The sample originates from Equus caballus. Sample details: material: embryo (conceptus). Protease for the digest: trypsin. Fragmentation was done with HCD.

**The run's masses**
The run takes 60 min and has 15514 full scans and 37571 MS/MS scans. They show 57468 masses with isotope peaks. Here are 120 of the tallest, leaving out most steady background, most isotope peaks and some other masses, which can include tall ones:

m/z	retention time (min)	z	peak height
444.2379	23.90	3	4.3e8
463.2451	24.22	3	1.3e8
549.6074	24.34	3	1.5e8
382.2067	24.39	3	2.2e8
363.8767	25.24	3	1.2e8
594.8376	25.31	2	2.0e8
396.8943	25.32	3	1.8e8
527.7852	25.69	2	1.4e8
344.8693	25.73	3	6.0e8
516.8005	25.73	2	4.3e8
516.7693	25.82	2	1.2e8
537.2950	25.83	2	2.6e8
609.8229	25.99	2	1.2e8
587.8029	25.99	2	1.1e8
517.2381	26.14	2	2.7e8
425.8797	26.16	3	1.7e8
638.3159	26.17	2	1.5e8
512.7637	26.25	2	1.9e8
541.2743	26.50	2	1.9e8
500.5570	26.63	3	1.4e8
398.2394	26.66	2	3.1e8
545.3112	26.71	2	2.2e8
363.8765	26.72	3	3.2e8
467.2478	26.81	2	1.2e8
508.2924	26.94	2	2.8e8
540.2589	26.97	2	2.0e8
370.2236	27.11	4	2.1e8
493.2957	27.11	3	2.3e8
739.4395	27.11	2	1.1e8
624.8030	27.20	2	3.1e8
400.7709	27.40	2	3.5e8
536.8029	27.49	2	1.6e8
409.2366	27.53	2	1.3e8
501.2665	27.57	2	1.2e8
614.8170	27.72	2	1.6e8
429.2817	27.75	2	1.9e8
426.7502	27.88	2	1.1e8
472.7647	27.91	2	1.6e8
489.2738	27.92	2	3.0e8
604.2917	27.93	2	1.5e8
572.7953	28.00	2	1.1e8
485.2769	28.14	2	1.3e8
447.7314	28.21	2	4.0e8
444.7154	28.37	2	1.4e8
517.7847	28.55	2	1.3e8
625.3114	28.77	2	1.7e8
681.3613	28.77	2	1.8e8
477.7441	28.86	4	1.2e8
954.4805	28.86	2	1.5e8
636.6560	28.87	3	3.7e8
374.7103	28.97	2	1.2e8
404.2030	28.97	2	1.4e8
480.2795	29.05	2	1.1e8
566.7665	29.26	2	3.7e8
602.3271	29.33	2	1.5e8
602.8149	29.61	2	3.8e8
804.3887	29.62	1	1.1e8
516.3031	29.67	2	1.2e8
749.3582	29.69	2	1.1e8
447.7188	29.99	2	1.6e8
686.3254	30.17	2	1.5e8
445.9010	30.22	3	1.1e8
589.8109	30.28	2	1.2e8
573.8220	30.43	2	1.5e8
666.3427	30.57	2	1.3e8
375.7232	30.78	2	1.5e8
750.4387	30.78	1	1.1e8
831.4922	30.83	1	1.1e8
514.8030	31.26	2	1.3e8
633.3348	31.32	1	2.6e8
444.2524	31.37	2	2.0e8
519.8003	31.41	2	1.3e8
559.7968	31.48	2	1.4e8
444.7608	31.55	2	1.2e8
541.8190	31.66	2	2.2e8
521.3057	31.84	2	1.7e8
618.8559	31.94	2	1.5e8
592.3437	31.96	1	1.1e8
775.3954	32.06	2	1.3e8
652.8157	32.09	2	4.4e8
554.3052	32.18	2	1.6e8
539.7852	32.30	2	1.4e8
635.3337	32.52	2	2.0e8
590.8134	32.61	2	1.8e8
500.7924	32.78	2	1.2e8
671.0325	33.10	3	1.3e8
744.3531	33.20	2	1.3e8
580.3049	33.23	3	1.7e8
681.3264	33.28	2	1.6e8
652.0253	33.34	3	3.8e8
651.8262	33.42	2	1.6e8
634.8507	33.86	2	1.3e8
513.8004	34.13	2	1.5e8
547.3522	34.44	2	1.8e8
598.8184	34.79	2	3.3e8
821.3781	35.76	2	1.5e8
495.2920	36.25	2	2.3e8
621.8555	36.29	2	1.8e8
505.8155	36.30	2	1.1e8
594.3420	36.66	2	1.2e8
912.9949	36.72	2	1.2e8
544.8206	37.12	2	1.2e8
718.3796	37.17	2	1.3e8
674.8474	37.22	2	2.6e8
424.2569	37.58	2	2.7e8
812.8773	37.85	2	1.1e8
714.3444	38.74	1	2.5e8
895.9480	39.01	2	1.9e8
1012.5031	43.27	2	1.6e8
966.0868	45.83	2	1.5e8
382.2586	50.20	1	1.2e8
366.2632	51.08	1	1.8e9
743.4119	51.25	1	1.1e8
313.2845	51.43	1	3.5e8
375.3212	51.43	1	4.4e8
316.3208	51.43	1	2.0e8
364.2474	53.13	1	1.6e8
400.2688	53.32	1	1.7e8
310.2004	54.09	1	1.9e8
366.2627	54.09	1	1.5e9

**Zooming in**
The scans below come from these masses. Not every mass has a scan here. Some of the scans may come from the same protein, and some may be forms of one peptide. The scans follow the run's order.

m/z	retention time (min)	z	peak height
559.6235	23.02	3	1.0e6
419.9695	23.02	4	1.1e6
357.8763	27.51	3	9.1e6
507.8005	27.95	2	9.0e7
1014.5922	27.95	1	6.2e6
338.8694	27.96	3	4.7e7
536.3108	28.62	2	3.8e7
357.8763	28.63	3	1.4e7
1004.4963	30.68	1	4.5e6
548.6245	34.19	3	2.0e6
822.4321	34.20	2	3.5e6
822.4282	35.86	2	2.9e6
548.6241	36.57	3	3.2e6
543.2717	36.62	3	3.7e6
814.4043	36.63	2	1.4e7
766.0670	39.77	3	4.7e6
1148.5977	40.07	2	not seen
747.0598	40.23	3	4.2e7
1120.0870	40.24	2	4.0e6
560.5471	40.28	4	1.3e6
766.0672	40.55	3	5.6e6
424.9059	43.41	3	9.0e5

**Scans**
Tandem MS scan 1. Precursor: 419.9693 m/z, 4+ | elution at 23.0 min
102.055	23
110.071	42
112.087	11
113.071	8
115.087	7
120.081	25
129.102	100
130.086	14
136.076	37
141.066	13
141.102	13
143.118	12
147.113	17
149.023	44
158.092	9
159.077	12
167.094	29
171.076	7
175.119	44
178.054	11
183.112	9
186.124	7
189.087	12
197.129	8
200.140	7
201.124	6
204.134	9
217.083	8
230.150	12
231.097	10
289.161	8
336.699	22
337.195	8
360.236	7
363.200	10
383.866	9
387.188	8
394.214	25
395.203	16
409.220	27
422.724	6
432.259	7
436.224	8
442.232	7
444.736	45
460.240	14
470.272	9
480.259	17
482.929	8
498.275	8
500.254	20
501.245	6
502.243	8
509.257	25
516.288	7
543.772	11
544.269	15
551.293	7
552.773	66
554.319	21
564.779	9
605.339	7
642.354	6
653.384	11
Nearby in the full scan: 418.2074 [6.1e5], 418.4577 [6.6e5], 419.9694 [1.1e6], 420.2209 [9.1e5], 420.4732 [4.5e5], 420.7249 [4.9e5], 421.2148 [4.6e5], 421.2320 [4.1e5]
Assigned peaks:
y1 +R: 175.119
y2 +N: 289.161
y4 +NI: 516.288
y5++ +R: 336.699
y6++ +N(+0.98): 394.214
y7++ +T: 444.736
y8++ +E: 509.257
y9++ +S: 552.773
b2 +TK: 230.150
b4 +TE: 460.240
b7++ +ISE: 395.203
y1-NH3: 158.092
y4-H2O: 498.275
y7-NH3++: 436.224
y8-H2O++: 500.254
y9-H2O++: 543.772
b4-H2O: 442.232
imm E: 102.055
imm R-NH3: 112.087
y9-H2O++ iso1: 544.269
Sequences that fit:
#1 TKTEISETN(+0.98)RNINR (prob. 0.95)
Protein: Keratin, type II cytoskeletal 8 (KRT8, F6WKL7) (or a close relative)

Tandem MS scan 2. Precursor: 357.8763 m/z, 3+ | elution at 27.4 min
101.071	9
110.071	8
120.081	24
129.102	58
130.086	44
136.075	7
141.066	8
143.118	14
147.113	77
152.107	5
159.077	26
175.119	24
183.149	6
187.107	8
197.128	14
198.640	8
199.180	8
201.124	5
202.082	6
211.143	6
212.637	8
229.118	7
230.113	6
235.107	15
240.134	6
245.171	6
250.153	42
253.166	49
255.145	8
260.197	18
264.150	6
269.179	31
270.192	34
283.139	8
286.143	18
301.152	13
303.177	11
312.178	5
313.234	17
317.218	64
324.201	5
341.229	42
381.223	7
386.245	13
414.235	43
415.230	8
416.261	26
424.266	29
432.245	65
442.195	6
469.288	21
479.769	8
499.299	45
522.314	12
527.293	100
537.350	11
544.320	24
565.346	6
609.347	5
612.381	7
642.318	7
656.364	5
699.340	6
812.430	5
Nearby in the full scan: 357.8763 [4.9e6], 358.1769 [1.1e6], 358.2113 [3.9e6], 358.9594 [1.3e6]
Assigned peaks:
y1 +K: 147.113
y2 +L: 260.197
y3 +G: 317.218
y4 +D: 432.245
y8++: 479.769
b2 +LR: 270.192
b3 +A: 341.229
b4 +E(+57.02): 527.293
b4++: 264.150
b7 +IDG: 812.430
y1-H2O: 129.102
y1-NH3: 130.086
y4-H2O: 414.235
b2-NH3: 253.166
b3-NH3: 324.201
b4-H2O++: 255.145
b5-NH3++: 312.178
a3: 313.234
a4: 499.299
int. ID-CO: 201.124
int. ID: 229.118
Sequences that fit:
#1 LRAE(+57.02)IDGLK (prob. 0.90)
Protein: Keratin, type II cytoskeletal 8 (KRT8, F6WKL7) (or a close relative)

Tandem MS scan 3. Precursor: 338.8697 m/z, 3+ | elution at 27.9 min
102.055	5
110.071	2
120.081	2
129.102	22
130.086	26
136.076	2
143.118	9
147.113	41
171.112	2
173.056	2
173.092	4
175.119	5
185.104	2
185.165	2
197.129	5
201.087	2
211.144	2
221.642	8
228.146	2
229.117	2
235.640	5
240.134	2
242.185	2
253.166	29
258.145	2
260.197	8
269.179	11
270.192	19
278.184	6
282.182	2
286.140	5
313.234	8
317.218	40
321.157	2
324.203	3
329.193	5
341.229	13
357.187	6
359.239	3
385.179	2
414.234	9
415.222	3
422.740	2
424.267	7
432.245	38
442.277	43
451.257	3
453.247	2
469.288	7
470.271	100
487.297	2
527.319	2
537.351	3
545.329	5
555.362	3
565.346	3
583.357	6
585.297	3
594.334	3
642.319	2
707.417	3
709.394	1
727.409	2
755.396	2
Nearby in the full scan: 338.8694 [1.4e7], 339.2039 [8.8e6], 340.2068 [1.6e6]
Compared with scan 2, this peptide measures about 57.02 Da lighter. The peaks in common include that scan's b2, b3, y1, y2, y3 and y4. Moved by the same mass, divided by the ion's charge: that scan's b4 to 470.271, b4++ to 235.640, y8++ to 451.257.
Assigned peaks:
y1 +K: 147.113
y2 +L: 260.197
y3 +G: 317.218
y4 +D: 432.245
y5 +I: 545.329
y8++ +RAE: 451.257
b2 +LR: 270.192
b3 +A: 341.229
b4 +E: 470.271
b4++: 235.640
b5 +I: 583.357
y1-H2O: 129.102
y1-NH3: 130.086
y2-H2O: 242.185
y4-H2O: 414.234
y4-NH3: 415.222
y5-H2O: 527.319
b2-NH3: 253.166
b3-NH3: 324.203
b4-NH3: 453.247
b5-H2O: 565.346
a3: 313.234
a4: 442.277
a5: 555.362
int. GL-CO: 143.118
int. GL: 171.112
int. DG: 173.056
int. AE-CO: 173.092
int. AE: 201.087
int. RA: 228.146
int. ID: 229.117
int. IDG: 286.140
int. RAE: 357.187
imm E: 102.055
Sequences that fit:
#1 LRAEIDGLK (prob. 0.99)
Protein: Keratin, type II cytoskeletal 8 (KRT8, F6WKL7) (or a close relative)

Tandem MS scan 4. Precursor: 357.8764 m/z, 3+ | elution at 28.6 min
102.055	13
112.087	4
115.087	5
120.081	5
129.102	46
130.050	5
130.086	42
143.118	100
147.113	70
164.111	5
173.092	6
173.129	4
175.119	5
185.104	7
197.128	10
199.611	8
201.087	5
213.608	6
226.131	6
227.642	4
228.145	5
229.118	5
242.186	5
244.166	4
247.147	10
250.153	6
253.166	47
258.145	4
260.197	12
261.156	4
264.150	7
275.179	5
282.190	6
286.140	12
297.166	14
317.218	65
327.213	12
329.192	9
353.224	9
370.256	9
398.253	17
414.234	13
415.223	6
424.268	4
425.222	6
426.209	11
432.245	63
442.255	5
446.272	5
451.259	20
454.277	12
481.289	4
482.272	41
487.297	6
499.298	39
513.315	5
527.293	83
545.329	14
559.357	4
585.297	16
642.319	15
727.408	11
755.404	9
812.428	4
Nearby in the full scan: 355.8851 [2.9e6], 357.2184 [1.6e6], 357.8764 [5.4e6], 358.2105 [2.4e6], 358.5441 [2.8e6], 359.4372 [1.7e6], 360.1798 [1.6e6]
Same precursor as scan 2. A modification may sit on another residue here, which would move the fragments between the two sites. Shared peaks include that scan's b4, b4++, b7, y1, y2, y3 and y4.
Assigned peaks:
y1 +K: 147.113
y2 +L: 260.197
y3 +G: 317.218
y4 +D: 432.245
y5 +I: 545.329
y8++ +RAE: 451.259
b2 +(+57.02)-LR: 327.213
b2++: 164.111
b3 +A: 398.253
b4 +E: 527.293
b4++: 264.150
b6 +ID: 755.404
b7 +G: 812.428
y1-H2O: 129.102
y1-NH3: 130.086
y2-H2O: 242.186
y4-H2O: 414.234
y4-NH3: 415.223
y8-H2O++: 442.255
a1: 143.118
a3: 370.256
a4: 499.298
a6: 727.408
int. AE-CO: 173.092
int. AE: 201.087
int. RA: 228.145
int. ID: 229.118
int. IDG: 286.140
imm E: 102.055
imm R-NH3: 112.087
Sequences that fit:
#1 (+57.02)-LRAEIDGLK (prob. 0.85)
#2 anything else (prob. 0.15)
Protein: Keratin, type II cytoskeletal 8 (KRT8, F6WKL7) (or a close relative)

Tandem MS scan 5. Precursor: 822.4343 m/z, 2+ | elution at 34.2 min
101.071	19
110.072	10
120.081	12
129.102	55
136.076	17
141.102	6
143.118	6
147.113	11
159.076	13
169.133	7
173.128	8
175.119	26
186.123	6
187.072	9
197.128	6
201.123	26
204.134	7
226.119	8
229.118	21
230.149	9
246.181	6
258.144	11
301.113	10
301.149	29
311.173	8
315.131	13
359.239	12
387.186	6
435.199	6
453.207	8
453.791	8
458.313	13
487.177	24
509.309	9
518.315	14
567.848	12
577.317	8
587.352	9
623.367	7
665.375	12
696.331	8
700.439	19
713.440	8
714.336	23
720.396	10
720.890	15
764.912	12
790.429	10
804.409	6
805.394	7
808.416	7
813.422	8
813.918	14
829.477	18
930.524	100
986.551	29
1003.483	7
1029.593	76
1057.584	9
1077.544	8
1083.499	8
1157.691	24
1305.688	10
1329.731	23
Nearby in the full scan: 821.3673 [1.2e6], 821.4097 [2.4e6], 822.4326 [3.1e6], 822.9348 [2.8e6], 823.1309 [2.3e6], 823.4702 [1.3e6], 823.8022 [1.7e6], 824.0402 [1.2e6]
Assigned peaks:
y1 +R: 175.119
y3 +AL: 359.239
y4 +V: 458.313
y5 +E: 587.352
y6 +L: 700.439
y7 +E: 829.477
y8 +T: 930.524
y9 +V: 1029.593
y10 +K: 1157.691
y11 +D(+57.02): 1329.731
y11++: 665.375
y13++ +AQ: 764.912
b2 +DA: 187.072
b3 +Q: 315.131
b4 +D(+57.02): 487.177
b6 +KV: 714.336
y12-H2O++: 720.396
y12-NH3++: 720.890
b6-H2O: 696.331
a2: 159.076
parent-H2O++: 813.422
parent-NH3++: 813.918
int. VT-CO: 173.128
int. VT: 201.123
int. EV: 229.118
int. QD(+57.02): 301.113
int. D(+57.02)K: 301.149
imm Q: 101.071
Sequences that fit:
#1 DAQD(+57.02)KVTELEVALR (prob. 0.90)
Protein: Keratin, type II cytoskeletal 8 (KRT8, F6WKL7) (or a close relative)

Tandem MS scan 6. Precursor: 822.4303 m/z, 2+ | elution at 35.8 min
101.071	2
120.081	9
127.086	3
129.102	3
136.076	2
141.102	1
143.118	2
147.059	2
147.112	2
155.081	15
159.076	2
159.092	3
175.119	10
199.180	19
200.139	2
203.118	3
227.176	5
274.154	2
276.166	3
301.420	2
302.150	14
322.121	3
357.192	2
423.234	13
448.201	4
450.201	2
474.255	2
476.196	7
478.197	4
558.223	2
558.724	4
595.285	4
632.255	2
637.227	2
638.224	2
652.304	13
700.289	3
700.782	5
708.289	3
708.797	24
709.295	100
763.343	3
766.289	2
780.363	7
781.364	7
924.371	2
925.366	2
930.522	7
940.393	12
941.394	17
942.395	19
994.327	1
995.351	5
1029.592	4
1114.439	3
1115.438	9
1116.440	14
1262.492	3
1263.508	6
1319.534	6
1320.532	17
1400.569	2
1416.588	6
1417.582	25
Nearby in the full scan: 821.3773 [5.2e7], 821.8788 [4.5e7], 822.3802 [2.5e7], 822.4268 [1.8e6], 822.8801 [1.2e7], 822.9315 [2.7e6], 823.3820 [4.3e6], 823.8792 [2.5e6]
Assigned peaks:
y1 +R: 175.119
y8: 930.522
y9 +V: 1029.592
imm Q: 101.071
Sequences that fit:
#1 (+57.02)-DAQDKVTELEVALR (prob. 0.20)
#2 DAQD(+57.02)KVTELEVALR (prob. 0.10)
#3 D(+57.02)AQDKVTELEVALR (prob. 0.05)
#4 anything else (prob. 0.65)
Protein: Keratin, type II cytoskeletal 8 (KRT8, F6WKL7) (or a close relative), if the peptide is right

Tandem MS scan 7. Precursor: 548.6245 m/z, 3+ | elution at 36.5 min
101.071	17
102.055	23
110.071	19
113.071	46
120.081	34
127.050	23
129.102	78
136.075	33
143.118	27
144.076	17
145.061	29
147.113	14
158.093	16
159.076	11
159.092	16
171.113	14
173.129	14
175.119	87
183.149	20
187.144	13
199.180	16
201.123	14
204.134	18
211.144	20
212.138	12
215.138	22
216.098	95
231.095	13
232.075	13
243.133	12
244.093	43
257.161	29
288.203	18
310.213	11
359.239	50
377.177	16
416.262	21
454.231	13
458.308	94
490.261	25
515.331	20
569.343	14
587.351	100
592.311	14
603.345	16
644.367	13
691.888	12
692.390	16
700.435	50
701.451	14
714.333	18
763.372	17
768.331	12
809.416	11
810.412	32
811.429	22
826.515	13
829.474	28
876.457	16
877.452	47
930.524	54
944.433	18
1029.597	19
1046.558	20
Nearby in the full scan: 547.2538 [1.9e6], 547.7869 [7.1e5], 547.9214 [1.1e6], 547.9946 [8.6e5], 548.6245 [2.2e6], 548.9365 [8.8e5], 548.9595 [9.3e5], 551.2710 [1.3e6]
Same neutral mass as scan 5, in a different charge state, but 2 min later. A modification may sit on another residue here, which would move the fragments between the two sites. The peaks in common include that scan's y1, y3, y4, y5, y6, y7, y8 and y9.
Assigned peaks:
y1 +R: 175.119
y2 +L: 288.203
y3 +A: 359.239
y4 +V: 458.308
y5 +E: 587.351
y6 +L: 700.435
y7 +E: 829.474
y8 +T: 930.524
y9 +V: 1029.597
b2 +(+57.02)-DA: 244.093
b8: 944.433
y1-NH3: 158.093
y5-H2O: 569.343
y12-H2O++: 691.888
a1: 145.061
a2: 216.098
int. VA-CO: 143.118
int. VA: 171.113
int. VT-CO: 173.129
int. VT: 201.123
int. EL-CO: 215.138
int. EL: 243.133
imm Q: 101.071
imm E: 102.055
y12-H2O++ iso1: 692.390
Sequences that fit:
#1 (+57.02)-DAQDKVTELEVALR (prob. 0.55)
#2 D(+57.02)AQDKVTELEVALR (prob. 0.15)
#3 anything else (prob. 0.30)
Protein: Keratin, type II cytoskeletal 8 (KRT8, F6WKL7) (or a close relative), if the peptide is right

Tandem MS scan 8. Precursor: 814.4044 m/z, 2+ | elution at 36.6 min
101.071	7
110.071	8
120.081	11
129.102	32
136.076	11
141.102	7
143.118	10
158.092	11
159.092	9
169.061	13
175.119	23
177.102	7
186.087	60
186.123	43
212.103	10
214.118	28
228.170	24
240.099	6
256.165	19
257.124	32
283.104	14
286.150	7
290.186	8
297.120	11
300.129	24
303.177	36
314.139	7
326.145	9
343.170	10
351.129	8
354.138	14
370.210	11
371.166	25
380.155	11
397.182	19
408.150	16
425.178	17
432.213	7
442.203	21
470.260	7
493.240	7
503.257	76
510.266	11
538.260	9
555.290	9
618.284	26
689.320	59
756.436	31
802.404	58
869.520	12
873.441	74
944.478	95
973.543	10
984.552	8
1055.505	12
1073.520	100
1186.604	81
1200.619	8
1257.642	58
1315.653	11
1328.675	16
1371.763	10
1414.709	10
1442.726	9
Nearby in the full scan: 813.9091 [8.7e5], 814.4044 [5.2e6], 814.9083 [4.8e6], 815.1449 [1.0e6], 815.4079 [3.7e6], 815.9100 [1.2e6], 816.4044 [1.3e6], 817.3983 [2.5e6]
Assigned peaks:
y1 +R: 175.119
y2 +Q: 303.177
y4 +AE: 503.257
y5 +D: 618.284
y6 +A: 689.320
y7 +I: 802.404
y8 +A: 873.441
y9 +A: 944.478
y10 +E: 1073.520
y11 +L: 1186.604
y12 +A: 1257.642
y13 +A: 1328.675
y14 +N: 1442.726
b2 +GQ: 186.087
b3 +N: 300.129
b4 +A: 371.166
b5 +A: 442.203
b6 +L: 555.290
y2-NH3: 286.150
y10-H2O: 1055.505
b2-NH3: 169.061
b3-NH3: 283.104
b4-NH3: 354.138
b5-NH3: 425.178
b6-NH3: 538.260
a2: 158.092
a4: 343.170
int. AAL: 256.165
int. NAA: 257.124
int. NAAL: 370.210
imm Q: 101.071
Sequences that fit:
#1 GQNAALEAAIADAEQR (prob. 0.99)
Protein: Keratin, type II cytoskeletal 8 (KRT8, F6WKL7) (or a close relative)

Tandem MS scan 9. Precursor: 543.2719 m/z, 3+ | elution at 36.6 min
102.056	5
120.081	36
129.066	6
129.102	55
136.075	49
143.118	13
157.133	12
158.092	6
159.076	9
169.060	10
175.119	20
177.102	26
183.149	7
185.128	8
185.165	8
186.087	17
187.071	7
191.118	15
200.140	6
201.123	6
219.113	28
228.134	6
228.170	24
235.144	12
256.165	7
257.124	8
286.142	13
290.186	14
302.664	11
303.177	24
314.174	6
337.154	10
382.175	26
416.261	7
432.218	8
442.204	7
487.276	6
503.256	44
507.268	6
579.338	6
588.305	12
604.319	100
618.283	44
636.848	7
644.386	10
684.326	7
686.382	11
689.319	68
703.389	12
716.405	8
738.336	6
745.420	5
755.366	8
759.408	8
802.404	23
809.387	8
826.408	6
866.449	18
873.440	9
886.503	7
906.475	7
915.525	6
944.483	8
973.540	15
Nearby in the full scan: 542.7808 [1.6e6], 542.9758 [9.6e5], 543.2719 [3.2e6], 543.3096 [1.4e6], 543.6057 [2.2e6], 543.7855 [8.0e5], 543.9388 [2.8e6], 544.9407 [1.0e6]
Same neutral mass as scan 8, at another charge and at about the same time. Shared peaks include scan 8's y1, y2, y4, y5, y6, y7, y8 and y9.
Assigned peaks:
y1 +R: 175.119
y2 +Q: 303.177
y3 +E: 432.218
y4 +A: 503.256
y5 +D: 618.283
y6 +A: 689.319
y7 +I: 802.404
y8 +A: 873.440
y9 +A: 944.483
b2 +GQ: 186.087
b5 +NAA: 442.204
b7 +LE: 684.326
b8 +A: 755.366
b9 +A: 826.408
b2-NH3: 169.060
b8-NH3: 738.336
a2: 158.092
int. AAL: 256.165
int. NAA: 257.124
imm E: 102.056
Sequences that fit:
#1 GQNAALEAAIADAEQR (prob. 0.99)
Protein: Keratin, type II cytoskeletal 8 (KRT8, F6WKL7) (or a close relative)
Probable second peptide in the scan: FAYVPFGAGR, charge 2, m/z 542.78; its peaks: b2 219.113, b3 382.175, y5 507.268, y6 604.319, y7 703.389, y8 866.449

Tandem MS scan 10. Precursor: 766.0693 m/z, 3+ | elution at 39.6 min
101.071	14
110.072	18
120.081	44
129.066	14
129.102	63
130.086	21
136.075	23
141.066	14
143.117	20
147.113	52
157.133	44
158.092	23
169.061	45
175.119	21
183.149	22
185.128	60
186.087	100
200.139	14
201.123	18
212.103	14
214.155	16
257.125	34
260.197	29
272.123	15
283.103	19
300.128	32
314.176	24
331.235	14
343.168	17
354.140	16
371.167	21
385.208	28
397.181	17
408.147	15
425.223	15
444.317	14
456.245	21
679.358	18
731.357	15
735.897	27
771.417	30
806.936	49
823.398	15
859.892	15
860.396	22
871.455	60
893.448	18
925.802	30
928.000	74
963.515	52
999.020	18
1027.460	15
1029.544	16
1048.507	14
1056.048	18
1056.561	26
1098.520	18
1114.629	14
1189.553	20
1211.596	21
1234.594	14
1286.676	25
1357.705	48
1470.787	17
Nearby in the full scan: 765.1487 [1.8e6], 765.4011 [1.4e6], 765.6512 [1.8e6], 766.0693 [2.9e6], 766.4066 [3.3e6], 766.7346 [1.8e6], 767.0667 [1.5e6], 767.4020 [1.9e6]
Against scan 8, the neutral mass is about 668.39 Da heavier. Recurring here: scan 8's b2, b3 and b4. Moved by the same mass: scan 8's y5 to 1286.676 (y11 here), y6 to 1357.705 (y12 here), y7 to 1470.787 (y13 here).
Assigned peaks:
y1 +K: 147.113
y2 +I: 260.197
y3 +A: 331.235
y4 +L: 444.317
y10: 1114.629
y11 +D(+57.02): 1286.676
y12 +A: 1357.705
y12++: 679.358
y13 +I: 1470.787
y13++: 735.897
y14++ +A: 771.417
y15++ +A: 806.936
y16++ +E: 871.455
y17++ +L: 928.000
y18++ +A: 963.515
y20++ +NA: 1056.048
b2 +GQ: 186.087
b3 +N: 300.128
b4 +A: 371.167
y1-H2O: 129.102
y1-NH3: 130.086
b2-NH3: 169.061
b3-NH3: 283.103
b4-NH3: 354.140
a2: 158.092
int. AL-CO: 157.133
int. AL: 185.128
int. NAA: 257.125
int. EAA: 272.123
int. AALE: 385.208
imm Q: 101.071
Sequences that fit:
#1 GQNAALEAAIAD(+57.02)AEQRGELAIK (prob. 0.75)
#2 GQNAALEAAIADAEQRGE(+57.02)LAIK (prob. 0.05)
#3 GQNAALEAAIADAE(+57.02)QRGELAIK (prob. 0.05)
Protein: Keratin, type II cytoskeletal 8 (KRT8, F6WKL7) (or a close relative)

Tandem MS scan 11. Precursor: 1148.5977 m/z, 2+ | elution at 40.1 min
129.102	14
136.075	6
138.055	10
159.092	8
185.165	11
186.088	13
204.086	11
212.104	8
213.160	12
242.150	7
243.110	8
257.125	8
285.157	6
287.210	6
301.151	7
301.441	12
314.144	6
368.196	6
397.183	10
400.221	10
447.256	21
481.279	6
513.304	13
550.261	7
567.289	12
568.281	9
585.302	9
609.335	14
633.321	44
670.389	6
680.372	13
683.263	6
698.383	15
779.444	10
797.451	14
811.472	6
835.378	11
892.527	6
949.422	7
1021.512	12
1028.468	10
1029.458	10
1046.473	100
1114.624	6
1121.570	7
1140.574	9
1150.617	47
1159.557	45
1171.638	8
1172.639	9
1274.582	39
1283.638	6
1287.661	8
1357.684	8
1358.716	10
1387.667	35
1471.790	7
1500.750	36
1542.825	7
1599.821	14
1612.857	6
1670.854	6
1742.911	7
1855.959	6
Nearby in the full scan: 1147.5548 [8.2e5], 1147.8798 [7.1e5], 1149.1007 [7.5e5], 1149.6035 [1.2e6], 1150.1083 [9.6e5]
Assigned peaks:
y10: 1274.582
y14: 1670.854
b3 +GNA: 243.110
b4 +A: 314.144
imm W: 159.092
Sequences that fit:
#1 GNAALAQLALVSTM(+15.99)SFRSTWR (prob. 0.15)
#2 GQNAALEAAIAD(+57.02)AEQRGELAIK (prob. 0.10)
#3 GAGAGGPFAEGLRAGFWPRPAPR selected as M+1 (prob. 0.05)
#4 GQNAALEAAIADAEQRGE(+57.02)LAIK (prob. 0.05)
#5 anything else (prob. 0.65)

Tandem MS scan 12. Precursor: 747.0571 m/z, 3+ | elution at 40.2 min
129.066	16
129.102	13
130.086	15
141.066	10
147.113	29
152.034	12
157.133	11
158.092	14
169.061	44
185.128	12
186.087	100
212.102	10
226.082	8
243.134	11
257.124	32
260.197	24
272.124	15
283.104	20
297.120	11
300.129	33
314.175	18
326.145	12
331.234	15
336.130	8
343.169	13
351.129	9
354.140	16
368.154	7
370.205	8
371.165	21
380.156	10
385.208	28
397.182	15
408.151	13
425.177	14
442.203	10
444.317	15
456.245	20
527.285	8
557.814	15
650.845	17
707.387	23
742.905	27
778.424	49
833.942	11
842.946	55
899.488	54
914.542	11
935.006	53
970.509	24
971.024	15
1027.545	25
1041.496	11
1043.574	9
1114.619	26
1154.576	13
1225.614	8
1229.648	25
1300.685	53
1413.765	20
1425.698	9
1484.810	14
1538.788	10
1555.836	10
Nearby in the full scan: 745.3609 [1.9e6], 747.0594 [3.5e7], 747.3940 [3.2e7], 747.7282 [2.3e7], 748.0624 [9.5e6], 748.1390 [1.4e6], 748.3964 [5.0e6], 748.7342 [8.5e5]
Compared with scan 8, the neutral mass is about 611.36 Da heavier. Shared peaks include scan 8's b2, b3, b4 and b5. Moved by the same mass: that scan's y2 to 914.542 (y8 here), y4 to 1114.619 (y10 here), y5 to 1229.648 (y11 here), y6 to 1300.685 (y12 here), y7 to 1413.765 (y13 here).
Assigned peaks:
y1 +K: 147.113
y2 +I: 260.197
y3 +A: 331.234
y4 +L: 444.317
y8: 914.542
y9 +E: 1043.574
y10 +A: 1114.619
y10++: 557.814
y11 +D: 1229.648
y12 +A: 1300.685
y12++: 650.845
y13 +I: 1413.765
y13++: 707.387
y14 +A: 1484.810
y14++: 742.905
y15 +A: 1555.836
y15++: 778.424
y16++ +E: 842.946
y17++ +L: 899.488
y18++ +A: 935.006
y20++ +NA: 1027.545
b2 +GQ: 186.087
b3 +N: 300.129
b4 +A: 371.165
b5 +A: 442.203
y1-H2O: 129.102
y1-NH3: 130.086
y16-H2O++: 833.942
b2-NH3: 169.061
b3-NH3: 283.104
b4-NH3: 354.140
b5-NH3: 425.177
a2: 158.092
a4: 343.169
int. AL-CO: 157.133
int. AL: 185.128
int. LE: 243.134
int. NAA: 257.124
int. EAA: 272.124
int. NAAL: 370.205
int. AALE: 385.208
Sequences that fit:
#1 GQNAALEAAIADAEQRGELAIK (prob. 0.99)
Protein: Keratin, type II cytoskeletal 8 (KRT8, F6WKL7) (or a close relative)

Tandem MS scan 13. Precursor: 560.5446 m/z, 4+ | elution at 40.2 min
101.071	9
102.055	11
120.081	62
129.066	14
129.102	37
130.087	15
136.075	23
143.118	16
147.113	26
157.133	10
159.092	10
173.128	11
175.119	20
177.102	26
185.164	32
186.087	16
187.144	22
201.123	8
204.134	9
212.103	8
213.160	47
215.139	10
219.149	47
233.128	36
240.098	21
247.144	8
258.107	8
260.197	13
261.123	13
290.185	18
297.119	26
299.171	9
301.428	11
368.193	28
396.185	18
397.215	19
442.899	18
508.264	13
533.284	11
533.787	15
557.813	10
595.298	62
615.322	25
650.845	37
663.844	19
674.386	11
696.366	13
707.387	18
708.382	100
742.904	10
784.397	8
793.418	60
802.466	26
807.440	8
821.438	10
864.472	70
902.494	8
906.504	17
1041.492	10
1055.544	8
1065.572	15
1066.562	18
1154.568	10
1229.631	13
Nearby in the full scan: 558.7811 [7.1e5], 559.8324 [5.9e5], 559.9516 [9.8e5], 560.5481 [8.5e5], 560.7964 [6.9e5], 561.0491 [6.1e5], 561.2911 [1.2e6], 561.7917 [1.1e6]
Same neutral mass as scan 12, at another charge and at about the same time. Shared peaks include that scan's b2, y1, y2, y10++, y11, y12++, y13++ and y14++.
Assigned peaks:
y1 +K: 147.113
y2 +I: 260.197
y10++: 557.813
y11 +D: 1229.631
y11++: 615.322
y12++ +A: 650.845
y13++ +I: 707.387
y14++ +A: 742.904
b2 +GQ: 186.087
y1-H2O: 129.102
y1-NH3: 130.087
imm Q: 101.071
imm E: 102.055
Sequences that fit:
#1 GQNAALEAAIADAEQRGELAIK (prob. 0.90)
Protein: Keratin, type II cytoskeletal 8 (KRT8, F6WKL7) (or a close relative)

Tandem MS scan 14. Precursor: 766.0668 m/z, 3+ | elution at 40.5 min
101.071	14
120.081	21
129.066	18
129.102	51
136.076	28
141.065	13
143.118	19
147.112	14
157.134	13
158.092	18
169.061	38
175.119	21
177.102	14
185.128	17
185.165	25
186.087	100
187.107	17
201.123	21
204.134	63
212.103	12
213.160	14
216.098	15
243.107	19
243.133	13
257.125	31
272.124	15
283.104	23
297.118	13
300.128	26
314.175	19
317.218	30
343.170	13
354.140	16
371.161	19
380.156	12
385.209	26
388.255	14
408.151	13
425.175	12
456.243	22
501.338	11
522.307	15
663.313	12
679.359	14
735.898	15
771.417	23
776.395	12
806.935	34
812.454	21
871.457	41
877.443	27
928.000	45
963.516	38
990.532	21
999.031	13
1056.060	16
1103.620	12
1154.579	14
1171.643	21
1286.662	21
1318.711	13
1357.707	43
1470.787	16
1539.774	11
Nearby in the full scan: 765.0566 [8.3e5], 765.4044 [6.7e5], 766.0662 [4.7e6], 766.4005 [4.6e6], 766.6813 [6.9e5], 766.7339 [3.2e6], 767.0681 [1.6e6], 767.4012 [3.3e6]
Assigned peaks: -
Sequences that fit: unknown

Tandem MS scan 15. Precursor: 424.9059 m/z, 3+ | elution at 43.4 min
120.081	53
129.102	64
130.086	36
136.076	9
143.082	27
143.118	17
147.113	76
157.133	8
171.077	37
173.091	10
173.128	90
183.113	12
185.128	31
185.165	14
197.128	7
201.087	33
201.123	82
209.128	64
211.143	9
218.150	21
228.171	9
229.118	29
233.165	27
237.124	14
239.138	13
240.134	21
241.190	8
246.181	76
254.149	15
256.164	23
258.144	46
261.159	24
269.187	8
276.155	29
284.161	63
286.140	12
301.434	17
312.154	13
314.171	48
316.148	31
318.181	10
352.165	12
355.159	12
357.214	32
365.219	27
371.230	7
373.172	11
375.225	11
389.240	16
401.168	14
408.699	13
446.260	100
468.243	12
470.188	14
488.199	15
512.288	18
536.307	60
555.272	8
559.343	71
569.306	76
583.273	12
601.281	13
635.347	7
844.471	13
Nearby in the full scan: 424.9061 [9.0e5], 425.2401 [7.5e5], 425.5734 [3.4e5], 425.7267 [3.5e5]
Assigned peaks:
y1 +K: 147.113
y2 +V: 246.181
y3 +E: 375.225
y4 +A: 446.260
y5 +I: 559.343
y8 +DGI: 844.471
b2 +SL: 201.123
b3 +D: 316.148
b6 +LDG: 601.281
y1-H2O: 129.102
y1-NH3: 130.086
y2-H2O: 228.171
y3-H2O: 357.214
b2-H2O: 183.113
b6-H2O: 583.273
a2: 173.128
int. LDG: 286.140
int. IAE: 314.171
int. DLDG: 401.168
Sequences that fit:
#1 SLDLDGIIAEVK (prob. 0.99)
Protein: Keratin, type II cytoskeletal 8 (KRT8, F6WKL7) (or a close relative)

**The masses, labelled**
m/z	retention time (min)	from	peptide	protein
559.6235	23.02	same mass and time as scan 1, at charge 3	TKTEISETN(+0.98)RNINR	KRT8 (or a close relative)
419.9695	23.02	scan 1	TKTEISETN(+0.98)RNINR	KRT8 (or a close relative)
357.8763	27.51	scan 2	LRAE(+57.02)IDGLK	KRT8 (or a close relative)
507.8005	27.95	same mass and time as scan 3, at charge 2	LRAEIDGLK	KRT8 (or a close relative)
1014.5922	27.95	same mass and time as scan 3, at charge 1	LRAEIDGLK	KRT8 (or a close relative)
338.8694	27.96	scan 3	LRAEIDGLK	KRT8 (or a close relative)
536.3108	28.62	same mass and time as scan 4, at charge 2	(+57.02)-LRAEIDGLK	KRT8 (or a close relative)
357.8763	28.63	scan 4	(+57.02)-LRAEIDGLK	KRT8 (or a close relative)
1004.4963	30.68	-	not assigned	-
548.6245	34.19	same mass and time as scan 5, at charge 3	DAQD(+57.02)KVTELEVALR	KRT8 (or a close relative)
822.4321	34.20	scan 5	DAQD(+57.02)KVTELEVALR	KRT8 (or a close relative)
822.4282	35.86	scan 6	(+57.02)-DAQDKVTELEVALR (only a guess)	KRT8 (or a close relative), if the peptide is right
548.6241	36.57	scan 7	(+57.02)-DAQDKVTELEVALR (uncertain)	KRT8 (or a close relative), if the peptide is right
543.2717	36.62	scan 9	GQNAALEAAIADAEQR	KRT8 (or a close relative)
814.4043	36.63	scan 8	GQNAALEAAIADAEQR	KRT8 (or a close relative)
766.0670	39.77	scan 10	GQNAALEAAIAD(+57.02)AEQRGELAIK (site uncertain)	KRT8 (or a close relative)
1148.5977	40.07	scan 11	GNAALAQLALVSTM(+15.99)SFRSTWR (only a guess)	-
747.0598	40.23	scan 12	GQNAALEAAIADAEQRGELAIK	KRT8 (or a close relative)
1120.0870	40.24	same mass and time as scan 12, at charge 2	GQNAALEAAIADAEQRGELAIK	KRT8 (or a close relative)
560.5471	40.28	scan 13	GQNAALEAAIADAEQRGELAIK	KRT8 (or a close relative)
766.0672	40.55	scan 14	not assigned	-
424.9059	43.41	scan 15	SLDLDGIIAEVK	KRT8 (or a close relative)

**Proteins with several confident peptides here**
- Scans 1, 2, 3, 4, 5, 8, 9, 10, 12, 13 and 15: 6 peptides of Keratin, type II cytoskeletal 8 (KRT8, F6WKL7). These scans cover residues 259-270 and 309-367 of its 492 residues. Scans 6 and 7 may belong here too.